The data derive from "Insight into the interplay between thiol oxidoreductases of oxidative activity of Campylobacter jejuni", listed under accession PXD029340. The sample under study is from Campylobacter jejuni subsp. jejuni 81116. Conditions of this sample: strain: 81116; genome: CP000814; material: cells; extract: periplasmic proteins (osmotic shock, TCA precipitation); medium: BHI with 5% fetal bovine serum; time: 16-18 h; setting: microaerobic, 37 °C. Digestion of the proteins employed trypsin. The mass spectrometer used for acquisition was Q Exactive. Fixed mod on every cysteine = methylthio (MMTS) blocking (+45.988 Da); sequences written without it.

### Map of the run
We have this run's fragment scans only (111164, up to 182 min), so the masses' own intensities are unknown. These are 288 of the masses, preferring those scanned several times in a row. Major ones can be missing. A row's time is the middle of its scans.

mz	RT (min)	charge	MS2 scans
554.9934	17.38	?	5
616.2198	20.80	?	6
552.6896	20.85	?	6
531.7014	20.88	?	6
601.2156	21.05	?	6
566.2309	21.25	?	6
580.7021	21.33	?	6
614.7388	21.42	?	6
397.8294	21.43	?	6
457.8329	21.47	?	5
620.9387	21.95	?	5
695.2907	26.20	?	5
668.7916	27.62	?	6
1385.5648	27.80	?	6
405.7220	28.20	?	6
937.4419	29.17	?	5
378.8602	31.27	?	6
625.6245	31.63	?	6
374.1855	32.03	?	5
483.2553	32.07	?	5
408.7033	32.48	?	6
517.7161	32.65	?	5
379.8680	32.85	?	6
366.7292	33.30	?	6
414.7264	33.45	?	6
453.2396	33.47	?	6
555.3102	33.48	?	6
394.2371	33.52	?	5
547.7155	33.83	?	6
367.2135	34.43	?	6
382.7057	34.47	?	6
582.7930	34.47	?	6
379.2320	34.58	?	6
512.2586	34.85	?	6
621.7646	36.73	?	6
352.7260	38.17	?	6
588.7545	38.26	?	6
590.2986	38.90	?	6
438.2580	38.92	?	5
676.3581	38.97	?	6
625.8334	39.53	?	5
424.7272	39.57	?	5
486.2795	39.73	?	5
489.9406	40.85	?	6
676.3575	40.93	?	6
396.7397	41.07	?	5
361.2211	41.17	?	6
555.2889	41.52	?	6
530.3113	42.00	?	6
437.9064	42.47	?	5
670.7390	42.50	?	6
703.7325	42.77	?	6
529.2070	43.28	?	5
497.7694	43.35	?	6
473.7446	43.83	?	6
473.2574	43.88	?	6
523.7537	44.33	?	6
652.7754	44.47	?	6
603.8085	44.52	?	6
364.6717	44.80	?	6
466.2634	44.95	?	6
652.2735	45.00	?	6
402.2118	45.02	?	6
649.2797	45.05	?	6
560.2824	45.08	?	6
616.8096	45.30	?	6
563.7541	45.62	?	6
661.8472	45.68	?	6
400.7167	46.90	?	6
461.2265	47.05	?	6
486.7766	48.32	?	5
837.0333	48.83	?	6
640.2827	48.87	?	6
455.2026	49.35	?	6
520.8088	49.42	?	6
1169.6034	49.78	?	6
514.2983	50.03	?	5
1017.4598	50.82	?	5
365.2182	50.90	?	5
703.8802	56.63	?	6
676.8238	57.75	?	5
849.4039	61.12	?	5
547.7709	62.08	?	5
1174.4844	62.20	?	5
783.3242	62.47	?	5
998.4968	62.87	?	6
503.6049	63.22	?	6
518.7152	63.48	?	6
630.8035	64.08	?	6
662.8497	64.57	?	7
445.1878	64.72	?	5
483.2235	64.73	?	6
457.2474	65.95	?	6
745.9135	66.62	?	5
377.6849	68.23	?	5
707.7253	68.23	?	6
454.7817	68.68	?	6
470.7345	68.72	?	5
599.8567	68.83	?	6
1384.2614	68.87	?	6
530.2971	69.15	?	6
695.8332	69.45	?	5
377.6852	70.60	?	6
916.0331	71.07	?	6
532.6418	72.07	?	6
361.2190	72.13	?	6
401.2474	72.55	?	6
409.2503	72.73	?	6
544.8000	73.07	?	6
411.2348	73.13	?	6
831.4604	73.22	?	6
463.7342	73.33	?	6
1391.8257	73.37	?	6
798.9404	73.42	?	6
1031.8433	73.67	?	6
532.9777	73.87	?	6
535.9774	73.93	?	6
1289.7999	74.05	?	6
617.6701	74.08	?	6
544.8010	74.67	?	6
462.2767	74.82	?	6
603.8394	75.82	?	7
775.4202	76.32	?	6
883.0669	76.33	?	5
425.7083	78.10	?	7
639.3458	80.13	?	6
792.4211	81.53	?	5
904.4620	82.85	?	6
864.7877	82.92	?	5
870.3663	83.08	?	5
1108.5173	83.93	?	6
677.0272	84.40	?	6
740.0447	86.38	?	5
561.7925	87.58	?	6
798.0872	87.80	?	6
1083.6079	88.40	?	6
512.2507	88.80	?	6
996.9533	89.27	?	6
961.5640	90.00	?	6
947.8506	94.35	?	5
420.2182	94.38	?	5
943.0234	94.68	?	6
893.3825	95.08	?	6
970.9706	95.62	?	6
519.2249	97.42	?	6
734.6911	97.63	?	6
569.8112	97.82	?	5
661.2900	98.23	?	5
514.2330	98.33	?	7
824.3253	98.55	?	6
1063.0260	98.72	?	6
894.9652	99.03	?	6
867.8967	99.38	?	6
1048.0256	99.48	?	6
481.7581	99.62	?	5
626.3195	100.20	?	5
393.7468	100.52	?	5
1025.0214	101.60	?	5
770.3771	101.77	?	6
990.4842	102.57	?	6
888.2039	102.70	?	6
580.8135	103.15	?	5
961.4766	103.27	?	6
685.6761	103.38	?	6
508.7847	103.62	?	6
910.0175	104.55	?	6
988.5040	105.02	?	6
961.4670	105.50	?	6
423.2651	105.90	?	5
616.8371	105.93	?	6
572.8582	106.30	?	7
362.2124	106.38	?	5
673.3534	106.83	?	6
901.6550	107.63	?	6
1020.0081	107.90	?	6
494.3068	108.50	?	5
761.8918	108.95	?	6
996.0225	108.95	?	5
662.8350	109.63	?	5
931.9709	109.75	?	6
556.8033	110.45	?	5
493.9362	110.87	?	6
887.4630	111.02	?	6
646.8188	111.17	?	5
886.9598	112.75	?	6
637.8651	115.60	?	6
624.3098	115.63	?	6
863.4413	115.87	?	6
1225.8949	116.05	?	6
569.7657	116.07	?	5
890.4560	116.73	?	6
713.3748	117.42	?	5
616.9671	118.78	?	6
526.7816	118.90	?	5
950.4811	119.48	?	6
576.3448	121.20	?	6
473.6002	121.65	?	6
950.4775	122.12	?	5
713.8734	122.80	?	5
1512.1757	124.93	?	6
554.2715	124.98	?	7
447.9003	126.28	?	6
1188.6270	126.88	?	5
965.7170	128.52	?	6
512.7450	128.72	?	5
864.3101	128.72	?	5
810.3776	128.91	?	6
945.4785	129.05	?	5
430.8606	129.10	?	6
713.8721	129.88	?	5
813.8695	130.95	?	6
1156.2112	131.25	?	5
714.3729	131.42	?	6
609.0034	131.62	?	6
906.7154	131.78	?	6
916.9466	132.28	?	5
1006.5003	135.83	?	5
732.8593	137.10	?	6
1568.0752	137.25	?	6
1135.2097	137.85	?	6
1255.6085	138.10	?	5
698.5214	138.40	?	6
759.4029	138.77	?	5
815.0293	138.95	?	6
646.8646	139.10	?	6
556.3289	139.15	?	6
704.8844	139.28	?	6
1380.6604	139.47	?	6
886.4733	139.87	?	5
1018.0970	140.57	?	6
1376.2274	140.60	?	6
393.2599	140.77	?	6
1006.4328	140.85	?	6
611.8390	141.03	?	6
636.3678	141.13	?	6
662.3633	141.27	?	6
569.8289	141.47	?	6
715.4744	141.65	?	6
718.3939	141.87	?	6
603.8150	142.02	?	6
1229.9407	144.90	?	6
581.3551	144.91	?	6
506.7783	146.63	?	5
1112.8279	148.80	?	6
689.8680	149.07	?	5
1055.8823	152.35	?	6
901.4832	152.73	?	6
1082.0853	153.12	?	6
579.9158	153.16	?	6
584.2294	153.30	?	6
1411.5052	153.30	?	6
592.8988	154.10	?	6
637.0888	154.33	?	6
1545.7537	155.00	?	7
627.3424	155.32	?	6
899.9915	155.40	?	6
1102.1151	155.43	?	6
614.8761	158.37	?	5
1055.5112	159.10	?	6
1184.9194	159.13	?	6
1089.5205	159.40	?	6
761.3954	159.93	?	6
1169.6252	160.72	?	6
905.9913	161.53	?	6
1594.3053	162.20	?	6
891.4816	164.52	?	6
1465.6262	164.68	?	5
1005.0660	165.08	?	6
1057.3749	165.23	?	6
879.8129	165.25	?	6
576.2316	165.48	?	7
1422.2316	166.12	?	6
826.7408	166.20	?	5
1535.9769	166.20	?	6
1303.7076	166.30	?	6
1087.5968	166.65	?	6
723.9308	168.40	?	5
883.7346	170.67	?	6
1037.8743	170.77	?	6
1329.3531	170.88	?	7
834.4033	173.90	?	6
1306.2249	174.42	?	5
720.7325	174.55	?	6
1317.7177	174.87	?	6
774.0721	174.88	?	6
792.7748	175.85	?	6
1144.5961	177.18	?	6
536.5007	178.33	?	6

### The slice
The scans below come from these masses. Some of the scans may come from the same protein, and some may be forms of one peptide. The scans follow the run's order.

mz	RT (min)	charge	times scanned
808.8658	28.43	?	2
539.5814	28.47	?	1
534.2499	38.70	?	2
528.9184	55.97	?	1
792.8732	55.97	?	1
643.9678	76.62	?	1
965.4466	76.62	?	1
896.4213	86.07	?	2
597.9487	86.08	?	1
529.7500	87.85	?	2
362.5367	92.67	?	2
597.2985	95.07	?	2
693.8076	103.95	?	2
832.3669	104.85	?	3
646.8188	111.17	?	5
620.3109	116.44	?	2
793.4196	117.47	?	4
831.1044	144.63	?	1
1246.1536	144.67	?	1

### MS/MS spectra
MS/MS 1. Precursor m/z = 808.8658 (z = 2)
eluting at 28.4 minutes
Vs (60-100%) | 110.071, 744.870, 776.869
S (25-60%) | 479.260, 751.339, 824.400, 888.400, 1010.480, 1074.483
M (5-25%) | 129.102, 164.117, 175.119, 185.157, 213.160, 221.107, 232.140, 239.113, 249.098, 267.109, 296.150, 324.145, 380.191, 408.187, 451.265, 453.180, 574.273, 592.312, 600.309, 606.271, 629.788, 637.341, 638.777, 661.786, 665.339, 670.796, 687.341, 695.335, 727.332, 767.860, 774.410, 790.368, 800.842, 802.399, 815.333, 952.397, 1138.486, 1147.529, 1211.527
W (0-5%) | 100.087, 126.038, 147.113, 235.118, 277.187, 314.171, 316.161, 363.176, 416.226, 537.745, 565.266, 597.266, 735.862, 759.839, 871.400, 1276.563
Hits:
1. VLEHWHSGTM(+15.99)TM(+15.99)R | 0.90
Explained peaks: 175.12 (y1); 815.33 (y7); 952.40 (y8); 1138.49 (y9); 213.16 (b2); 479.26 (b4); 665.34 (b5); 802.40 (b6); 751.34 (y7-CH4SO); 888.40 (y8-CH4SO); 1074.48 (y9-CH4SO); 451.27 (a4); 637.34 (a5); 776.87 (prec-CH4SO^2); 110.07 (imm(H))

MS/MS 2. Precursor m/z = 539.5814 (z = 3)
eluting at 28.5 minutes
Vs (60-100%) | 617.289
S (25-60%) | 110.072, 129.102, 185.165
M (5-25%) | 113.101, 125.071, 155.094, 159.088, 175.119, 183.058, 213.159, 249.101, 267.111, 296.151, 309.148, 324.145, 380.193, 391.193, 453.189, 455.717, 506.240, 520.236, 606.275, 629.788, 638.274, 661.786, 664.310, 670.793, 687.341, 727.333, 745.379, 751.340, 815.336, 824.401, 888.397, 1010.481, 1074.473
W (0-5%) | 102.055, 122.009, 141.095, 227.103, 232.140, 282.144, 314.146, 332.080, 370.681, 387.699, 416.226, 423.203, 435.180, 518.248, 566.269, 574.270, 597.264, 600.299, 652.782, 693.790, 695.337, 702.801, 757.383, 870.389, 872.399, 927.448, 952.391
Same neutral mass as scan 1, in a different charge state and at about the same time. Recurring here: scan 1's b2, y1, y7 and y8.
Hits:
1. VLEHWHSGTM(+15.99)TM(+15.99)R | 0.99
Explained peaks: 175.12 (y1); 423.20 (y3); 815.34 (y7); 952.39 (y8); 638.27 (y10^2); 702.80 (y11^2); 213.16 (b2); 506.24 (y4-CH4SO); 664.31 (y6-CH4SO); 751.34 (y7-CH4SO); 888.40 (y8-CH4SO); 1074.47 (y9-CH4SO); 606.28 (y10-CH4SO^2); 670.79 (y11-CH4SO^2); 693.79 (y11-H2O^2); 185.17 (a2); 518.25 (prec-CH4SO^3); 102.06 (imm(E)); 110.07 (imm(H))

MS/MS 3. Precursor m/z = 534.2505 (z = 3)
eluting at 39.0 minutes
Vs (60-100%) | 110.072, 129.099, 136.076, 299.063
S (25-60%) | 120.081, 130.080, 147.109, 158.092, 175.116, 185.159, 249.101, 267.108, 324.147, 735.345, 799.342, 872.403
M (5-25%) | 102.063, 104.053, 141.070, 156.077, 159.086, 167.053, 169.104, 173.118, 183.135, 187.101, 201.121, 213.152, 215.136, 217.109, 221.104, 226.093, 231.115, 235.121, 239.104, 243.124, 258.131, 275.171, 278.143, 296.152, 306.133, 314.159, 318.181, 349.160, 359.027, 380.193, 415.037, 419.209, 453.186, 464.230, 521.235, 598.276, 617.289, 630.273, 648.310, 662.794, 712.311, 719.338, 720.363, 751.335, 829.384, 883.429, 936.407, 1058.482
Against scan 1, this peptide measures about 15.99 Da lighter. The peaks in common include scan 1's y1. Shifted by that mass: scan 1's y7 to 799.34, y8 to 936.41.
Hits:
1. VLEHWHSGTM(+15.99)TMR | 0.75
2. VLEHWHSGTMTM(+15.99)R | 0.20
Same sequence; the site is what is uncertain.
Explained peaks under the best match: 175.12 (y1); 712.31 (y6); 799.34 (y7); 936.41 (y8); 630.27 (y10^2); 751.34 (y12^2); 158.09 (y1-NH3); 648.31 (y6-CH4SO); 735.35 (y7-CH4SO); 872.40 (y8-CH4SO); 1058.48 (y9-CH4SO); 598.28 (y10-CH4SO^2); 719.34 (y12-CH4SO^2); 104.05 (imm(M)); 110.07 (imm(H))

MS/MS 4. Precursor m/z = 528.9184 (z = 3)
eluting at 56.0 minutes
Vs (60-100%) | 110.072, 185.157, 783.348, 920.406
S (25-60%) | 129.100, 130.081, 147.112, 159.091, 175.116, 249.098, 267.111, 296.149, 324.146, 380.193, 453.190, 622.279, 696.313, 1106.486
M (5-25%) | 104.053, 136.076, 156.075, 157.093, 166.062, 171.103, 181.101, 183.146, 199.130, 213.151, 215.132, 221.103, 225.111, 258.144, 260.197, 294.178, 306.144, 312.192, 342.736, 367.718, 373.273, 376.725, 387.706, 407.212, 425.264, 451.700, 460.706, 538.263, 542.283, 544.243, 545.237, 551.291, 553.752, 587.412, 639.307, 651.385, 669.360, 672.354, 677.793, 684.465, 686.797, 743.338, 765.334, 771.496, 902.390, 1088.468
Against scan 1, this peptide measures about 31.98 Da lighter. Recurring here: that scan's y1. Shifted by that mass: scan 1's y7 to 783.35, y8 to 920.41, y9 to 1106.49.
Hits:
1. VLEHWHSGTMTMR | 0.99
Explained peaks: 175.12 (y1); 407.21 (y3); 639.31 (y5); 696.31 (y6); 783.35 (y7); 920.41 (y8); 460.71 (y8^2); 1106.49 (y9); 553.75 (y9^2); 622.28 (y10^2); 686.80 (y11^2); 743.34 (y12^2); 765.33 (y7-H2O); 902.39 (y8-H2O); 451.70 (y8-H2O^2); 1088.47 (y9-H2O); 545.24 (y9-NH3^2); 677.79 (y11-H2O^2); 249.10 (int EH-H2O); 267.11 (int EH); 296.15 (int HW-CO); 324.15 (int HW); 380.19 (int LEH); 453.19 (int EHW); 104.05 (imm(M)); 110.07 (imm(H)); 159.09 (imm(W))

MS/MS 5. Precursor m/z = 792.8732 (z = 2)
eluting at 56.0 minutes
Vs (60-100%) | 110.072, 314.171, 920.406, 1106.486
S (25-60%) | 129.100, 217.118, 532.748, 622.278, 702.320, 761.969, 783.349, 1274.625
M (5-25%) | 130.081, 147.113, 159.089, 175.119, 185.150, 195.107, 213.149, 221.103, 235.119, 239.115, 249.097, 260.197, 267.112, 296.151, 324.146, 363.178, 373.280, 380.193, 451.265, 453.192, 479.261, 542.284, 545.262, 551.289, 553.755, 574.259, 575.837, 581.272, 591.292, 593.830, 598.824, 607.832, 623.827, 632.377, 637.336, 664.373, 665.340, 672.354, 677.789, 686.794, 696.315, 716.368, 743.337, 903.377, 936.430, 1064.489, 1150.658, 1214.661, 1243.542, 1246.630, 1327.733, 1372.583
Same neutral mass as scan 4, at another charge and at about the same time. The peaks in common include that scan's y1, y6, y7, y8, y9, y10^2, y11^2 and y12^2.
Hits:
1. VLEHWHSGTMTMR | 0.99
Explained peaks: 175.12 (y1); 696.32 (y6); 783.35 (y7); 920.41 (y8); 1106.49 (y9); 1243.54 (y10); 622.28 (y10^2); 1372.58 (y11); 686.79 (y11^2); 743.34 (y12^2); 479.26 (b4); 665.34 (b5); 903.38 (y8-NH3); 677.79 (y11-H2O^2); 451.27 (a4); 380.19 (int LEH); 110.07 (imm(H))

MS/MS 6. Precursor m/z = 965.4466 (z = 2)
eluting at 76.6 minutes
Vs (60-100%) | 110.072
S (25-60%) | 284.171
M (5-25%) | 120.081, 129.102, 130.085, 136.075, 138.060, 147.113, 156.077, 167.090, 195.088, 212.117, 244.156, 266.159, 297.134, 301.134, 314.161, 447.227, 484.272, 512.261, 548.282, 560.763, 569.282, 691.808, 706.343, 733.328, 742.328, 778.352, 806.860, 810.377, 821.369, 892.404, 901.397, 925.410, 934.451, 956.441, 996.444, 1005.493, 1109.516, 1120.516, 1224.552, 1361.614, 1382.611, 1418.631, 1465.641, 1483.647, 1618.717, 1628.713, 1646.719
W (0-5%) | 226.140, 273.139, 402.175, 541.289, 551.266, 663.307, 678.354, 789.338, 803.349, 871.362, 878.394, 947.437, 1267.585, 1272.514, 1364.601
Hits:
1. FGLGHGHDLADFDTYHK | 0.99
Explained peaks: 147.11 (y1); 284.17 (y2); 548.28 (y4); 663.31 (y5); 810.38 (y6); 925.41 (y7); 996.44 (y8); 1109.52 (y9); 1224.55 (y10); 1361.61 (y11); 1418.63 (y12); 778.35 (y13^2); 806.86 (y14^2); 512.26 (b5); 569.28 (b6); 706.34 (b7); 821.37 (b8); 934.45 (b9); 1005.49 (b10); 1120.52 (b11); 560.76 (b11^2); 1267.59 (b12); 1382.61 (b13); 691.81 (b13^2); 1483.65 (b14); 742.33 (b14^2); 1646.72 (b15); 129.10 (y1-H2O); 130.09 (y1-NH3); 266.16 (y2-H2O); 551.27 (b6-H2O); 803.35 (b8-H2O); 1364.60 (b13-H2O); 1465.64 (b14-H2O); 733.33 (b14-H2O^2); 1628.71 (b15-H2O); 541.29 (a6); 1618.72 (a15); 956.44 (prec-H2O^2); 195.09 (int GH); 402.18 (int TYH); 110.07 (imm(H)); 120.08 (imm(F)); 136.08 (imm(Y))

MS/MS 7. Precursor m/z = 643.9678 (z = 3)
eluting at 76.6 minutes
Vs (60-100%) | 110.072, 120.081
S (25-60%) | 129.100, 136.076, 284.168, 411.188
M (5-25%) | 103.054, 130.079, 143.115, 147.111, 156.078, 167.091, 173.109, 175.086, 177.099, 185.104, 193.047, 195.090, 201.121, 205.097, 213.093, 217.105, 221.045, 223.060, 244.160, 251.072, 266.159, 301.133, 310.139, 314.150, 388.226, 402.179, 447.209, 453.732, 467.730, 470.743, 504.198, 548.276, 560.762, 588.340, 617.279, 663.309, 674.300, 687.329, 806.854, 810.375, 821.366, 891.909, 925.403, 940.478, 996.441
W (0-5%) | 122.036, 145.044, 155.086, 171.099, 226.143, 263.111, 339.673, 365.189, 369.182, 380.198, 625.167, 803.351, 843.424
Same neutral mass as scan 6, at another charge and at about the same time. Shared peaks include scan 6's y1, y2, y4, y5, y6, y7, y8 and y14^2.
Hits:
1. FGLGHGHDLADFDTYHK | 0.99
Explained peaks: 147.11 (y1); 284.17 (y2); 548.28 (y4); 663.31 (y5); 810.38 (y6); 925.40 (y7); 996.44 (y8); 806.85 (y14^2); 891.91 (y16^2); 205.10 (b2); 821.37 (b8); 411.19 (b8^2); 467.73 (b9^2); 560.76 (b11^2); 266.16 (y2-H2O); 803.35 (b8-H2O); 402.18 (b8-H2O^2); 365.19 (int GLGH); 110.07 (imm(H)); 120.08 (imm(F)); 136.08 (imm(Y))

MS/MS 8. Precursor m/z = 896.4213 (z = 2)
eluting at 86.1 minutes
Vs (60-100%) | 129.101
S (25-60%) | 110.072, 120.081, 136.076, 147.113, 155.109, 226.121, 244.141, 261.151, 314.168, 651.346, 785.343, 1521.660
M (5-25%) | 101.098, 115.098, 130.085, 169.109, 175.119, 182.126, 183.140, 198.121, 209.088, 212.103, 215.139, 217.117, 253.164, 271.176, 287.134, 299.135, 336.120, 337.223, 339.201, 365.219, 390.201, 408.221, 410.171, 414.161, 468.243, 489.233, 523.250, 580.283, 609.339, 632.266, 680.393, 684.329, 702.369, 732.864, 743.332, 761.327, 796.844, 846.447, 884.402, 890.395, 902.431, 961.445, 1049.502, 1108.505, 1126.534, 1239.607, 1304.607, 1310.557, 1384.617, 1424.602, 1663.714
Hits:
1. KAAPNSDFAFYGDFNK | 0.99
Explained peaks: 147.11 (y1); 261.15 (y2); 408.22 (y3); 523.25 (y4); 580.28 (y5); 743.33 (y6); 890.40 (y7); 961.45 (y8); 1108.51 (y9); 1310.56 (y11); 1424.60 (y12); 1521.66 (y13); 761.33 (y13^2); 796.84 (y14^2); 1663.71 (y15); 271.18 (b3); 684.33 (b7); 902.43 (b9); 1049.50 (b10); 1384.62 (b13); 129.10 (y1-H2O); 130.09 (y1-NH3); 182.13 (b2-H2O); 253.16 (b3-H2O); 299.14 (int PNS); 336.12 (int YGD); 414.16 (int PNSD); 632.27 (int PNSDFA); 120.08 (imm(F)); 136.08 (imm(Y))

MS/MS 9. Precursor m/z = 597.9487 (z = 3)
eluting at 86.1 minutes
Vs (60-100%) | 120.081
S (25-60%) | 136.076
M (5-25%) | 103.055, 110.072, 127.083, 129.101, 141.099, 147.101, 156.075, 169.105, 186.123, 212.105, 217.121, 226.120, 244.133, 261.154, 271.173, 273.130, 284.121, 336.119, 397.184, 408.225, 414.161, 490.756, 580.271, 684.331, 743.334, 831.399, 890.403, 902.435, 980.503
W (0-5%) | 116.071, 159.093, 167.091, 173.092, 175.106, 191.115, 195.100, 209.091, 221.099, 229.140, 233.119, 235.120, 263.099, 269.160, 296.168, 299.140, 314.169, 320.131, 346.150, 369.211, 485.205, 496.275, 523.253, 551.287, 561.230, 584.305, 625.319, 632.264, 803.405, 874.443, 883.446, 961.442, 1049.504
The same neutral mass as scan 8, in a different charge state and at about the same time. The peaks in common include scan 8's b10, y2, y3, y4, y5, y6, y7 and y8.
Hits:
1. KAAPNSDFAFYGDFNK | 0.99
Explained peaks: 261.15 (y2); 408.23 (y3); 523.25 (y4); 580.27 (y5); 743.33 (y6); 890.40 (y7); 961.44 (y8); 271.17 (b3); 684.33 (b7); 831.40 (b8); 902.44 (b9); 1049.50 (b10); 129.10 (y1-H2O); 551.29 (b6-H2O); 803.41 (a8); 874.44 (a9); 336.12 (int YGD); 414.16 (int PNSD); 561.23 (int PNSDF); 632.26 (int PNSDFA); 120.08 (imm(F)); 136.08 (imm(Y))

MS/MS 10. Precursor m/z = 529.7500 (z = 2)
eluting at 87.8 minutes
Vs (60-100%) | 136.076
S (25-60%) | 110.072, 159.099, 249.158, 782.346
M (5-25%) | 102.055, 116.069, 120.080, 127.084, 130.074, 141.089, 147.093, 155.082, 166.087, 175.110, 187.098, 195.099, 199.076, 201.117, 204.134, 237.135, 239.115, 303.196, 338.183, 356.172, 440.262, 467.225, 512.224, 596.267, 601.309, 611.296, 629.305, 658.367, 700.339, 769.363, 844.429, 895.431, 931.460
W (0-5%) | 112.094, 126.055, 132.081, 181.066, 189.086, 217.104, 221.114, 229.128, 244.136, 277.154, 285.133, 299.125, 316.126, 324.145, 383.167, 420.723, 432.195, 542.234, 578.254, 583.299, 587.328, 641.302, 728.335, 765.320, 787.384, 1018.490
Hits:
1. YLWEEYR | 0.99
Explained peaks: 338.18 (y2); 467.23 (y3); 596.27 (y4); 782.35 (y5); 895.43 (y6); 277.15 (b2); 578.25 (y4-H2O); 765.32 (y5-NH3); 383.17 (y5-NH3^2); 249.16 (a2); 102.06 (imm(E)); 136.08 (imm(Y))

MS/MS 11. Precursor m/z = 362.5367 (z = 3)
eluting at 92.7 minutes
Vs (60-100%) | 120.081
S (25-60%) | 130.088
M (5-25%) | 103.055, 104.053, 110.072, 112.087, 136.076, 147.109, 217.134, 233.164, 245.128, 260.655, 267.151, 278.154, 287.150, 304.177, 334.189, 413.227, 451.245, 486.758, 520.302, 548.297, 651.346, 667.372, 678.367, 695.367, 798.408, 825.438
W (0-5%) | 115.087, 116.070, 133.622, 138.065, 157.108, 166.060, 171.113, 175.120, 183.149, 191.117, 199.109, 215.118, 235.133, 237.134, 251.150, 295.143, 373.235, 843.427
Hits:
1. IFFRPFMK | 0.75
Explained peaks: 278.15 (y2); 678.37 (y5); 825.44 (y6); 413.23 (y6^2); 486.76 (y7^2); 130.09 (y1-NH3); 233.16 (a2); 217.13 (int PF-CO); 245.13 (int PF); 267.15 (int FF-CO); 295.14 (int FF); 304.18 (int FR); 451.25 (int FFR); 548.30 (int FFRP); 104.05 (imm(M)); 112.09 (imm(R-NH3)); 120.08 (imm(F))

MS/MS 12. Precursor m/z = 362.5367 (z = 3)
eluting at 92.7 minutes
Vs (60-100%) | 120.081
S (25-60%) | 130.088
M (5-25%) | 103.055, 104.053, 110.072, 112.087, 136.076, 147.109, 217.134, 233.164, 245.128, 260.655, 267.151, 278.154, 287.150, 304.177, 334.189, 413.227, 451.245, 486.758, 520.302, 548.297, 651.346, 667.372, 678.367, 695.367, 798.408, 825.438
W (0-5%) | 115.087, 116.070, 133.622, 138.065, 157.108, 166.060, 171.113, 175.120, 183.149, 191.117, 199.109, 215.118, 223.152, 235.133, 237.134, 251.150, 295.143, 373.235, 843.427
Hits:
1. IFFRPFMK | 0.75
Explained peaks: 278.15 (y2); 678.37 (y5); 825.44 (y6); 413.23 (y6^2); 486.76 (y7^2); 130.09 (y1-NH3); 233.16 (a2); 217.13 (int PF-CO); 245.13 (int PF); 267.15 (int FF-CO); 295.14 (int FF); 304.18 (int FR); 451.25 (int FFR); 548.30 (int FFRP); 104.05 (imm(M)); 112.09 (imm(R-NH3)); 120.08 (imm(F))

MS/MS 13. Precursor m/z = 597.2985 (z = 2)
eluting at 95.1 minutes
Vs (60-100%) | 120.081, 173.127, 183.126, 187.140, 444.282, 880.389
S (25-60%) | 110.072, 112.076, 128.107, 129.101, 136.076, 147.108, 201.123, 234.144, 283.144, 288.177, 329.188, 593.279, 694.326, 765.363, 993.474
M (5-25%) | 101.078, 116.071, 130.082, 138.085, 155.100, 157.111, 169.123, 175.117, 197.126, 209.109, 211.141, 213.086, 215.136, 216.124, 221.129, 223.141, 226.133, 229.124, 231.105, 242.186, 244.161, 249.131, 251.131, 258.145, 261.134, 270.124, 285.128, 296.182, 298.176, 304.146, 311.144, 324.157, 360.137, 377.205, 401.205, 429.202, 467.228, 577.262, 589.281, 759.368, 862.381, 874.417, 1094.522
Hits:
1. VTLDATCPLSK | 0.99
Explained peaks: 234.14 (y2); 444.28 (y4); 593.28 (y5); 694.33 (y6); 765.36 (y7); 880.39 (y8); 993.47 (y9); 1094.52 (y10); 201.12 (b2); 129.10 (y1-H2O); 862.38 (y8-H2O); 173.13 (a2); 298.18 (int PLS); 401.21 (int TLDA)

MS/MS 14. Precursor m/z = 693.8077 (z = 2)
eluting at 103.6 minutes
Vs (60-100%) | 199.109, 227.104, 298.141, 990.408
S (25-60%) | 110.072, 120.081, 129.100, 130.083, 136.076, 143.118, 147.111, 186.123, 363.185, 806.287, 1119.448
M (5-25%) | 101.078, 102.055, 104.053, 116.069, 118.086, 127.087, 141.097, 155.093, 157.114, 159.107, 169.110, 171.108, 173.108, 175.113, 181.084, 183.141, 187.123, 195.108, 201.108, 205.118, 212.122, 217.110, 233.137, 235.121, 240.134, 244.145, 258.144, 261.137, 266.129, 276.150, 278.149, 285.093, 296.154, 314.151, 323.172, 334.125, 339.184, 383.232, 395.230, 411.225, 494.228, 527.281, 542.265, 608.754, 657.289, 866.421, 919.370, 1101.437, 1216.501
Hits:
1. AVPEALCYMSEK | 0.99
Explained peaks: 147.11 (y1); 363.19 (y3); 494.23 (y4); 657.29 (y5); 806.29 (y6); 919.37 (y7); 990.41 (y8); 1119.45 (y9); 1216.50 (y10); 608.75 (y10^2); 258.14 (y2-H2O); 1101.44 (y9-H2O); 143.12 (a2); 298.14 (int PEA); 334.13 (int ALC); 411.23 (int PEAL); 102.06 (imm(E)); 104.05 (imm(M)); 136.08 (imm(Y))

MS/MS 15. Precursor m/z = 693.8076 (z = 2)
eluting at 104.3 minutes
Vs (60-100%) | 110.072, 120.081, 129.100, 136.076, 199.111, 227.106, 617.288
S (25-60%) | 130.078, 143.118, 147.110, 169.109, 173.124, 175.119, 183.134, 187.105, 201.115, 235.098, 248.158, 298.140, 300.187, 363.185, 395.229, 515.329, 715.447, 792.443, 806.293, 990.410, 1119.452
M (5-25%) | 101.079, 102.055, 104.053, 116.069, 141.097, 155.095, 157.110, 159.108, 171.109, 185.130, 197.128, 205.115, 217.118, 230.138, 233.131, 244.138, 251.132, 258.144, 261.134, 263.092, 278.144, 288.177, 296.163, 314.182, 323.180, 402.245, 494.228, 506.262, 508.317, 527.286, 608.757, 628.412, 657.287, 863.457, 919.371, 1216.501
The same precursor as scan 14. Recurring here: scan 14's y4, y5, y6, y7, y8, y9, y10 and y10^2.
Hits:
1. AVPEALCYMSEK | 0.99
Explained peaks: 147.11 (y1); 363.19 (y3); 494.23 (y4); 657.29 (y5); 806.29 (y6); 919.37 (y7); 990.41 (y8); 1119.45 (y9); 1216.50 (y10); 608.76 (y10^2); 258.14 (y2-H2O); 143.12 (a2); 298.14 (int PEA); 102.06 (imm(E)); 104.05 (imm(M)); 136.08 (imm(Y))

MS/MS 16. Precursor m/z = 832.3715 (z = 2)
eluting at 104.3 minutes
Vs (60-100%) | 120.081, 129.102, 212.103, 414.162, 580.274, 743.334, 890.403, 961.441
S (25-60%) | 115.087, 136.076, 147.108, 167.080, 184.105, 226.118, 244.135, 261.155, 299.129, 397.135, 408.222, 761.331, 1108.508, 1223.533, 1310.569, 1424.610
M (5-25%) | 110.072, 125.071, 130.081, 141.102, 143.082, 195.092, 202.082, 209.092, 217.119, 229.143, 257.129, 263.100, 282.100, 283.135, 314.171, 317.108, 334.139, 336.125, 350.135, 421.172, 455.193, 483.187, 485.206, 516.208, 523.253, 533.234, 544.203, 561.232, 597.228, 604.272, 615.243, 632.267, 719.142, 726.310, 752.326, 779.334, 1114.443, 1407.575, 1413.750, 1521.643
Against scan 9, this peptide measures about 128.10 Da lighter. The peaks in common include that scan's y2, y3, y4, y5, y6, y7 and y8. Shifted by that mass: that scan's b3 to 143.08 (b2 here).
Hits:
1. AAPNSDFAFYGDFNK | 0.99
Explained peaks: 261.16 (y2); 408.22 (y3); 523.25 (y4); 580.27 (y5); 743.33 (y6); 890.40 (y7); 961.44 (y8); 1108.51 (y9); 1223.53 (y10); 1310.57 (y11); 1424.61 (y12); 761.33 (y13^2); 143.08 (b2); 129.10 (y1-H2O); 726.31 (y6-NH3); 1407.58 (y12-NH3); 752.33 (y13-H2O^2); 125.07 (b2-H2O); 115.09 (a2); 202.08 (int NS); 212.10 (int PN); 263.10 (int DF); 317.11 (int NSD); 334.14 (int DFA); 350.14 (int SDF); 414.16 (int PNSD); 421.17 (int SDFA); 483.19 (int FYGD); 561.23 (int PNSDF); 632.27 (int PNSDFA); 120.08 (imm(F)); 136.08 (imm(Y))

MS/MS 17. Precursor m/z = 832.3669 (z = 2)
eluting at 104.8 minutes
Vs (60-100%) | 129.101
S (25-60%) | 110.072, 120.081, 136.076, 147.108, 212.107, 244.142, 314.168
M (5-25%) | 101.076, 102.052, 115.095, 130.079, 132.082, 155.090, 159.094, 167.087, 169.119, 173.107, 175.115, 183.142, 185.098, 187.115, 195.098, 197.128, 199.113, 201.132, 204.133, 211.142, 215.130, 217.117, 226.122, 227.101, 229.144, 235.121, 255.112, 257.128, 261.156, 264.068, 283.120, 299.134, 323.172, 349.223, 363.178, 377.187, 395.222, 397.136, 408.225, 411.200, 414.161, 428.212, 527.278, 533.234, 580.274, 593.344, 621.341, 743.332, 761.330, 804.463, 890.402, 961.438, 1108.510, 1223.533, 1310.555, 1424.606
The same precursor as scan 16. Recurring here: that scan's y6, y7, y8, y9, y10, y11, y12 and y13^2.
Hits:
1. AAPNSDFAFYGDFNK | 0.90
Explained peaks: 261.16 (y2); 408.23 (y3); 580.27 (y5); 743.33 (y6); 890.40 (y7); 961.44 (y8); 1108.51 (y9); 1223.53 (y10); 1310.56 (y11); 1424.61 (y12); 761.33 (y13^2); 129.10 (y1-H2O); 299.13 (int PNS); 414.16 (int PNSD); 120.08 (imm(F)); 136.08 (imm(Y))

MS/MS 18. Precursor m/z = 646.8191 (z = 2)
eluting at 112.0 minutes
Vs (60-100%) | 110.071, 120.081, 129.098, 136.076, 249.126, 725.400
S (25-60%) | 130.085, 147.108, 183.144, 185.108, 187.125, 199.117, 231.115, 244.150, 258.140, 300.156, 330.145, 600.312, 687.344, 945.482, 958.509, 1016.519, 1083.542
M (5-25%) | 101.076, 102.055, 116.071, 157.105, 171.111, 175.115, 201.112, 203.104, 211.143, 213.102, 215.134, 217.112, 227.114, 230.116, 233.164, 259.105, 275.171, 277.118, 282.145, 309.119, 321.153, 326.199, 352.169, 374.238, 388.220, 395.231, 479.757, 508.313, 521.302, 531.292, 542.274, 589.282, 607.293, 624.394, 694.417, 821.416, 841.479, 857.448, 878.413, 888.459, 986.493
Hits:
1. EFAGYGFFVQK | 0.99
Explained peaks: 275.17 (y2); 374.24 (y3); 521.30 (y4); 725.40 (y6); 888.46 (y7); 945.48 (y8); 1016.52 (y9); 277.12 (b2); 130.09 (y1-NH3); 259.11 (b2-H2O); 330.15 (b3-H2O); 102.06 (a1); 249.13 (a2); 120.08 (imm(F)); 136.08 (imm(Y))

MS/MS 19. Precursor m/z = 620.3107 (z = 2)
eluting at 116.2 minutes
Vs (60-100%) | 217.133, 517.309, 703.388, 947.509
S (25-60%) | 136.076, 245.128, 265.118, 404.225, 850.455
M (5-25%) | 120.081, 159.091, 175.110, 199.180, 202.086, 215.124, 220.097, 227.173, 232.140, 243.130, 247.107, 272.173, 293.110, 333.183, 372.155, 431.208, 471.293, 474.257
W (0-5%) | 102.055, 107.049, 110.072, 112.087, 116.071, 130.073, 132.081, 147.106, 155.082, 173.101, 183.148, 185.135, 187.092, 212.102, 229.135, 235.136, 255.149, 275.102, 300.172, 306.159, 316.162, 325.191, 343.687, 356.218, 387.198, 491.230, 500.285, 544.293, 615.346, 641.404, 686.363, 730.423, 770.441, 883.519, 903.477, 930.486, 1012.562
Hits:
1. EYPFWLATGR | 0.99
Explained peaks: 232.14 (y2); 404.23 (y4); 517.31 (y5); 703.39 (y6); 850.46 (y7); 947.51 (y8); 474.26 (y8^2); 293.11 (b2); 316.16 (y3-NH3); 387.20 (y4-NH3); 500.29 (y5-NH3); 686.36 (y6-NH3); 343.69 (y6-NH3^2); 930.49 (y8-NH3); 275.10 (b2-H2O); 372.16 (b3-H2O); 102.06 (a1); 265.12 (a2); 217.13 (int PF-CO); 245.13 (int PF); 300.17 (int WL); 431.21 (int PFW); 544.29 (int PFWL); 112.09 (imm(R-NH3)); 120.08 (imm(F)); 136.08 (imm(Y)); 159.09 (imm(W))

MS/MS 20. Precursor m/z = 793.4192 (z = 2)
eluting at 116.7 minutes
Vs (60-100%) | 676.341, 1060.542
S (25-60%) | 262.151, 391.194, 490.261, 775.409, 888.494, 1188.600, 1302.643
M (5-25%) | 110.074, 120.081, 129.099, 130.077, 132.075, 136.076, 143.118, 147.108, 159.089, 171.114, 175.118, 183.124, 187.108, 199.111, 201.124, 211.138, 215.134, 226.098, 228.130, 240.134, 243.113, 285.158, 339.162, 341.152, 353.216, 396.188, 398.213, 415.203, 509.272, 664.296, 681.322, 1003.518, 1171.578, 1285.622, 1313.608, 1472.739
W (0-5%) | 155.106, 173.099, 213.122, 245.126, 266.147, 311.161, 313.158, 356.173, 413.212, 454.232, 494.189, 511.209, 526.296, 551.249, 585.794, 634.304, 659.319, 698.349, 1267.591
Hits:
1. LGLNQGDLVWVESR | 0.99
Explained peaks: 175.12 (y1); 262.15 (y2); 391.19 (y3); 490.26 (y4); 676.34 (y5); 775.41 (y6); 888.49 (y7); 1003.52 (y8); 1060.54 (y9); 1188.60 (y10); 1302.64 (y11); 1472.74 (y13); 171.11 (b2); 526.30 (b5); 698.35 (b7); 245.13 (y2-NH3); 659.32 (y5-NH3); 1171.58 (y10-NH3); 585.79 (y10-H2O^2); 1285.62 (y11-NH3); 509.27 (b5-NH3); 681.32 (b7-NH3); 143.12 (a2); 285.16 (int GLN); 413.21 (int GLNQ)

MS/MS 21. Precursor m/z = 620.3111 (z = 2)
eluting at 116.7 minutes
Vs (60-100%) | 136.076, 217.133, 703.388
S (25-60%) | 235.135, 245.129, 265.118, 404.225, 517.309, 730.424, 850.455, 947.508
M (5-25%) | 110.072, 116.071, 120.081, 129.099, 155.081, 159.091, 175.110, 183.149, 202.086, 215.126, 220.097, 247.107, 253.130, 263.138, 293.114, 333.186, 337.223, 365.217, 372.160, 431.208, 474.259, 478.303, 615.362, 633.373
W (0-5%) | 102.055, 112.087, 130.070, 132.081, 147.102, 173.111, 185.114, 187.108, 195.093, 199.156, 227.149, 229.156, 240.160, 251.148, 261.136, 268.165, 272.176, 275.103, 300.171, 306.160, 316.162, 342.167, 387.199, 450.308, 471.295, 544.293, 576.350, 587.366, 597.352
The same precursor as scan 19. The peaks in common include that scan's b2, y4, y5, y6, y7, y8 and y8^2.
Hits:
1. EYPFWLATGR | 0.99
Explained peaks: 333.19 (y3); 404.23 (y4); 517.31 (y5); 703.39 (y6); 850.46 (y7); 947.51 (y8); 474.26 (y8^2); 293.11 (b2); 316.16 (y3-NH3); 387.20 (y4-NH3); 275.10 (b2-H2O); 102.06 (a1); 265.12 (a2); 217.13 (int PF-CO); 245.13 (int PF); 272.18 (int WL-CO); 300.17 (int WL); 431.21 (int PFW); 544.29 (int PFWL); 112.09 (imm(R-NH3)); 120.08 (imm(F)); 136.08 (imm(Y)); 159.09 (imm(W))

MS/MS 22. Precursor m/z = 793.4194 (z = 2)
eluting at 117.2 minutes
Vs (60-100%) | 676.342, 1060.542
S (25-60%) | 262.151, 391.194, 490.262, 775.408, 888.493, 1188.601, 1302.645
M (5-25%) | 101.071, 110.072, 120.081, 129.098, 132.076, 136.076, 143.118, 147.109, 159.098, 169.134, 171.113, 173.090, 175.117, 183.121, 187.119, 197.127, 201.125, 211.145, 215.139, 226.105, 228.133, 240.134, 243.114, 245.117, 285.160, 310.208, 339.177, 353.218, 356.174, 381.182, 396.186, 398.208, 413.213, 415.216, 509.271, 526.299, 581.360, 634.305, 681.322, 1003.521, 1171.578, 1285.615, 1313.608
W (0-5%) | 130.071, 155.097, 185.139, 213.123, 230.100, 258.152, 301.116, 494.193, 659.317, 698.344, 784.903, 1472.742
The same precursor as scan 20. Recurring here: that scan's y5, y6, y7, y8, y9, y10, y11 and y13.
Hits:
1. LGLNQGDLVWVESR | 0.99
Explained peaks: 175.12 (y1); 262.15 (y2); 391.19 (y3); 490.26 (y4); 676.34 (y5); 775.41 (y6); 888.49 (y7); 1003.52 (y8); 1060.54 (y9); 1188.60 (y10); 1302.65 (y11); 1472.74 (y13); 171.11 (b2); 526.30 (b5); 698.34 (b7); 659.32 (y5-NH3); 1171.58 (y10-NH3); 1285.62 (y11-NH3); 509.27 (b5-NH3); 681.32 (b7-NH3); 143.12 (a2); 784.90 (prec-NH3^2); 228.13 (int LN); 301.12 (int QGD); 413.21 (int GLNQ); 101.07 (imm(Q))

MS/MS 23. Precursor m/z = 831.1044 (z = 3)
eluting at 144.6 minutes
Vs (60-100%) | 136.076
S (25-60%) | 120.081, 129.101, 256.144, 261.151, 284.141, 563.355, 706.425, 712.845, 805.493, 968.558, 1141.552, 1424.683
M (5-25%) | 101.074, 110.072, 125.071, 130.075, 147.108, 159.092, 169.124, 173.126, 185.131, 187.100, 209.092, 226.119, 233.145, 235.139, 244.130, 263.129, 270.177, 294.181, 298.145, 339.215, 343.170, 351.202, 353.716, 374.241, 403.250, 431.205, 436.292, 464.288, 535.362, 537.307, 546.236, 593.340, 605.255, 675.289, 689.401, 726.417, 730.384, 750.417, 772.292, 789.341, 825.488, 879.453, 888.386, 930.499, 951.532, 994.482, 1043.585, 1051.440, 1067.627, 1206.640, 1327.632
Hits:
1. NKPPVGLVYVPWFDENVYINK | 0.99
Explained peaks: 374.24 (y3); 537.31 (y4); 750.42 (y6); 879.45 (y7); 994.48 (y8); 1141.55 (y9); 1327.63 (y10); 1424.68 (y11); 712.85 (y11^2); 593.34 (b6); 706.43 (b7); 353.72 (b7^2); 805.49 (b8); 403.25 (b8^2); 968.56 (b9); 1067.63 (b10); 129.10 (y1-H2O); 244.13 (y2-NH3); 226.12 (b2-NH3); 689.40 (b7-NH3); 951.53 (b9-NH3); 256.14 (int PW-CO); 284.14 (int PW); 294.18 (int PPV); 351.20 (int PPVG); 431.21 (int PWF); 464.29 (int PPVGL); 546.24 (int PWFD); 563.36 (int PPVGLV); 120.08 (imm(F)); 136.08 (imm(Y)); 159.09 (imm(W))

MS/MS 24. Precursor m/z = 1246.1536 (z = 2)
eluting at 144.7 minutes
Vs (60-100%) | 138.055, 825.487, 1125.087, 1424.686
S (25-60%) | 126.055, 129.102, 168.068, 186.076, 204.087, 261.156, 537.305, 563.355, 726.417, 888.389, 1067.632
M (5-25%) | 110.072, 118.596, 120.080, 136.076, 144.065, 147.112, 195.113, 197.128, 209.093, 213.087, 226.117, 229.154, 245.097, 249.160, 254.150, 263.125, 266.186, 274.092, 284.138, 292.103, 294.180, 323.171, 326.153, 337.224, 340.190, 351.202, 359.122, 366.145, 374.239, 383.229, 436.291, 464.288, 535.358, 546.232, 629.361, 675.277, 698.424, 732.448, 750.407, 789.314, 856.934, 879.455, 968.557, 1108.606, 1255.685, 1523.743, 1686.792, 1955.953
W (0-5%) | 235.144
Same neutral mass as scan 23, in a different charge state and at about the same time. The peaks in common include scan 23's b9, b10, y3, y4, y6, y7 and y11.
Hits:
1. NKPPVGLVYVPWFDENVYINK | 0.99
Explained peaks: 147.11 (y1); 261.16 (y2); 374.24 (y3); 537.31 (y4); 750.41 (y6); 879.46 (y7); 1424.69 (y11); 1523.74 (y12); 1686.79 (y13); 1955.95 (y16); 1125.09 (y19^2); 968.56 (b9); 1067.63 (b10); 129.10 (y1-H2O); 226.12 (b2-NH3); 323.17 (b3-NH3); 254.15 (int PVG); 294.18 (int PPV); 351.20 (int PPVG); 359.12 (int DEN); 464.29 (int PPVGL); 546.23 (int PWFD); 563.36 (int PPVGLV); 629.36 (int PVGLVY); 675.28 (int PWFDE); 789.31 (int PWFDEN); 120.08 (imm(F)); 136.08 (imm(Y))

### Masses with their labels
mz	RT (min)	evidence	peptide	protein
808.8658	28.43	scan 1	VLEHWHSGTM(+15.99)TM(+15.99)R	napA
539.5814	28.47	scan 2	VLEHWHSGTM(+15.99)TM(+15.99)R	napA
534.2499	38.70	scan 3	VLEHWHSGTM(+15.99)TMR (site uncertain)	napA
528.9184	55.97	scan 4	VLEHWHSGTMTMR	napA
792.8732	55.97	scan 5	VLEHWHSGTMTMR	napA
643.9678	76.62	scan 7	FGLGHGHDLADFDTYHK	napA
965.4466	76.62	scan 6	FGLGHGHDLADFDTYHK	napA
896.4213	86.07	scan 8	KAAPNSDFAFYGDFNK	napA
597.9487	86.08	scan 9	KAAPNSDFAFYGDFNK	napA
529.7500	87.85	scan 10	YLWEEYR	napA
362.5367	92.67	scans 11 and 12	IFFRPFMK (uncertain)	napA, if the peptide is right
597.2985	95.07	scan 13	VTLDATCPLSK	napA
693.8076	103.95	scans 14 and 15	AVPEALCYMSEK	napA
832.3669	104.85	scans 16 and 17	AAPNSDFAFYGDFNK	napA
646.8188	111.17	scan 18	EFAGYGFFVQK	napA
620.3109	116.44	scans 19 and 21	EYPFWLATGR	napA
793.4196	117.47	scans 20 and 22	LGLNQGDLVWVESR	napA
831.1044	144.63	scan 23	NKPPVGLVYVPWFDENVYINK	napA
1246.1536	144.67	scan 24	NKPPVGLVYVPWFDENVYINK	napA

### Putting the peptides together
- Scans 1, 2, 3, 4, 5, 6, 7, 8, 9, 10, 13, 14, 15, 16, 17, 18, 19, 20, 21, 22, 23 and 24: 11 peptides of Periplasmic nitrate reductase (napA, A8FLJ3). These scans cover residues 690-707, 709-725, 753-768, 807-829, 836-847, 852-865 and 879-910 of its 924 residues. Scans 11 and 12 may belong here too.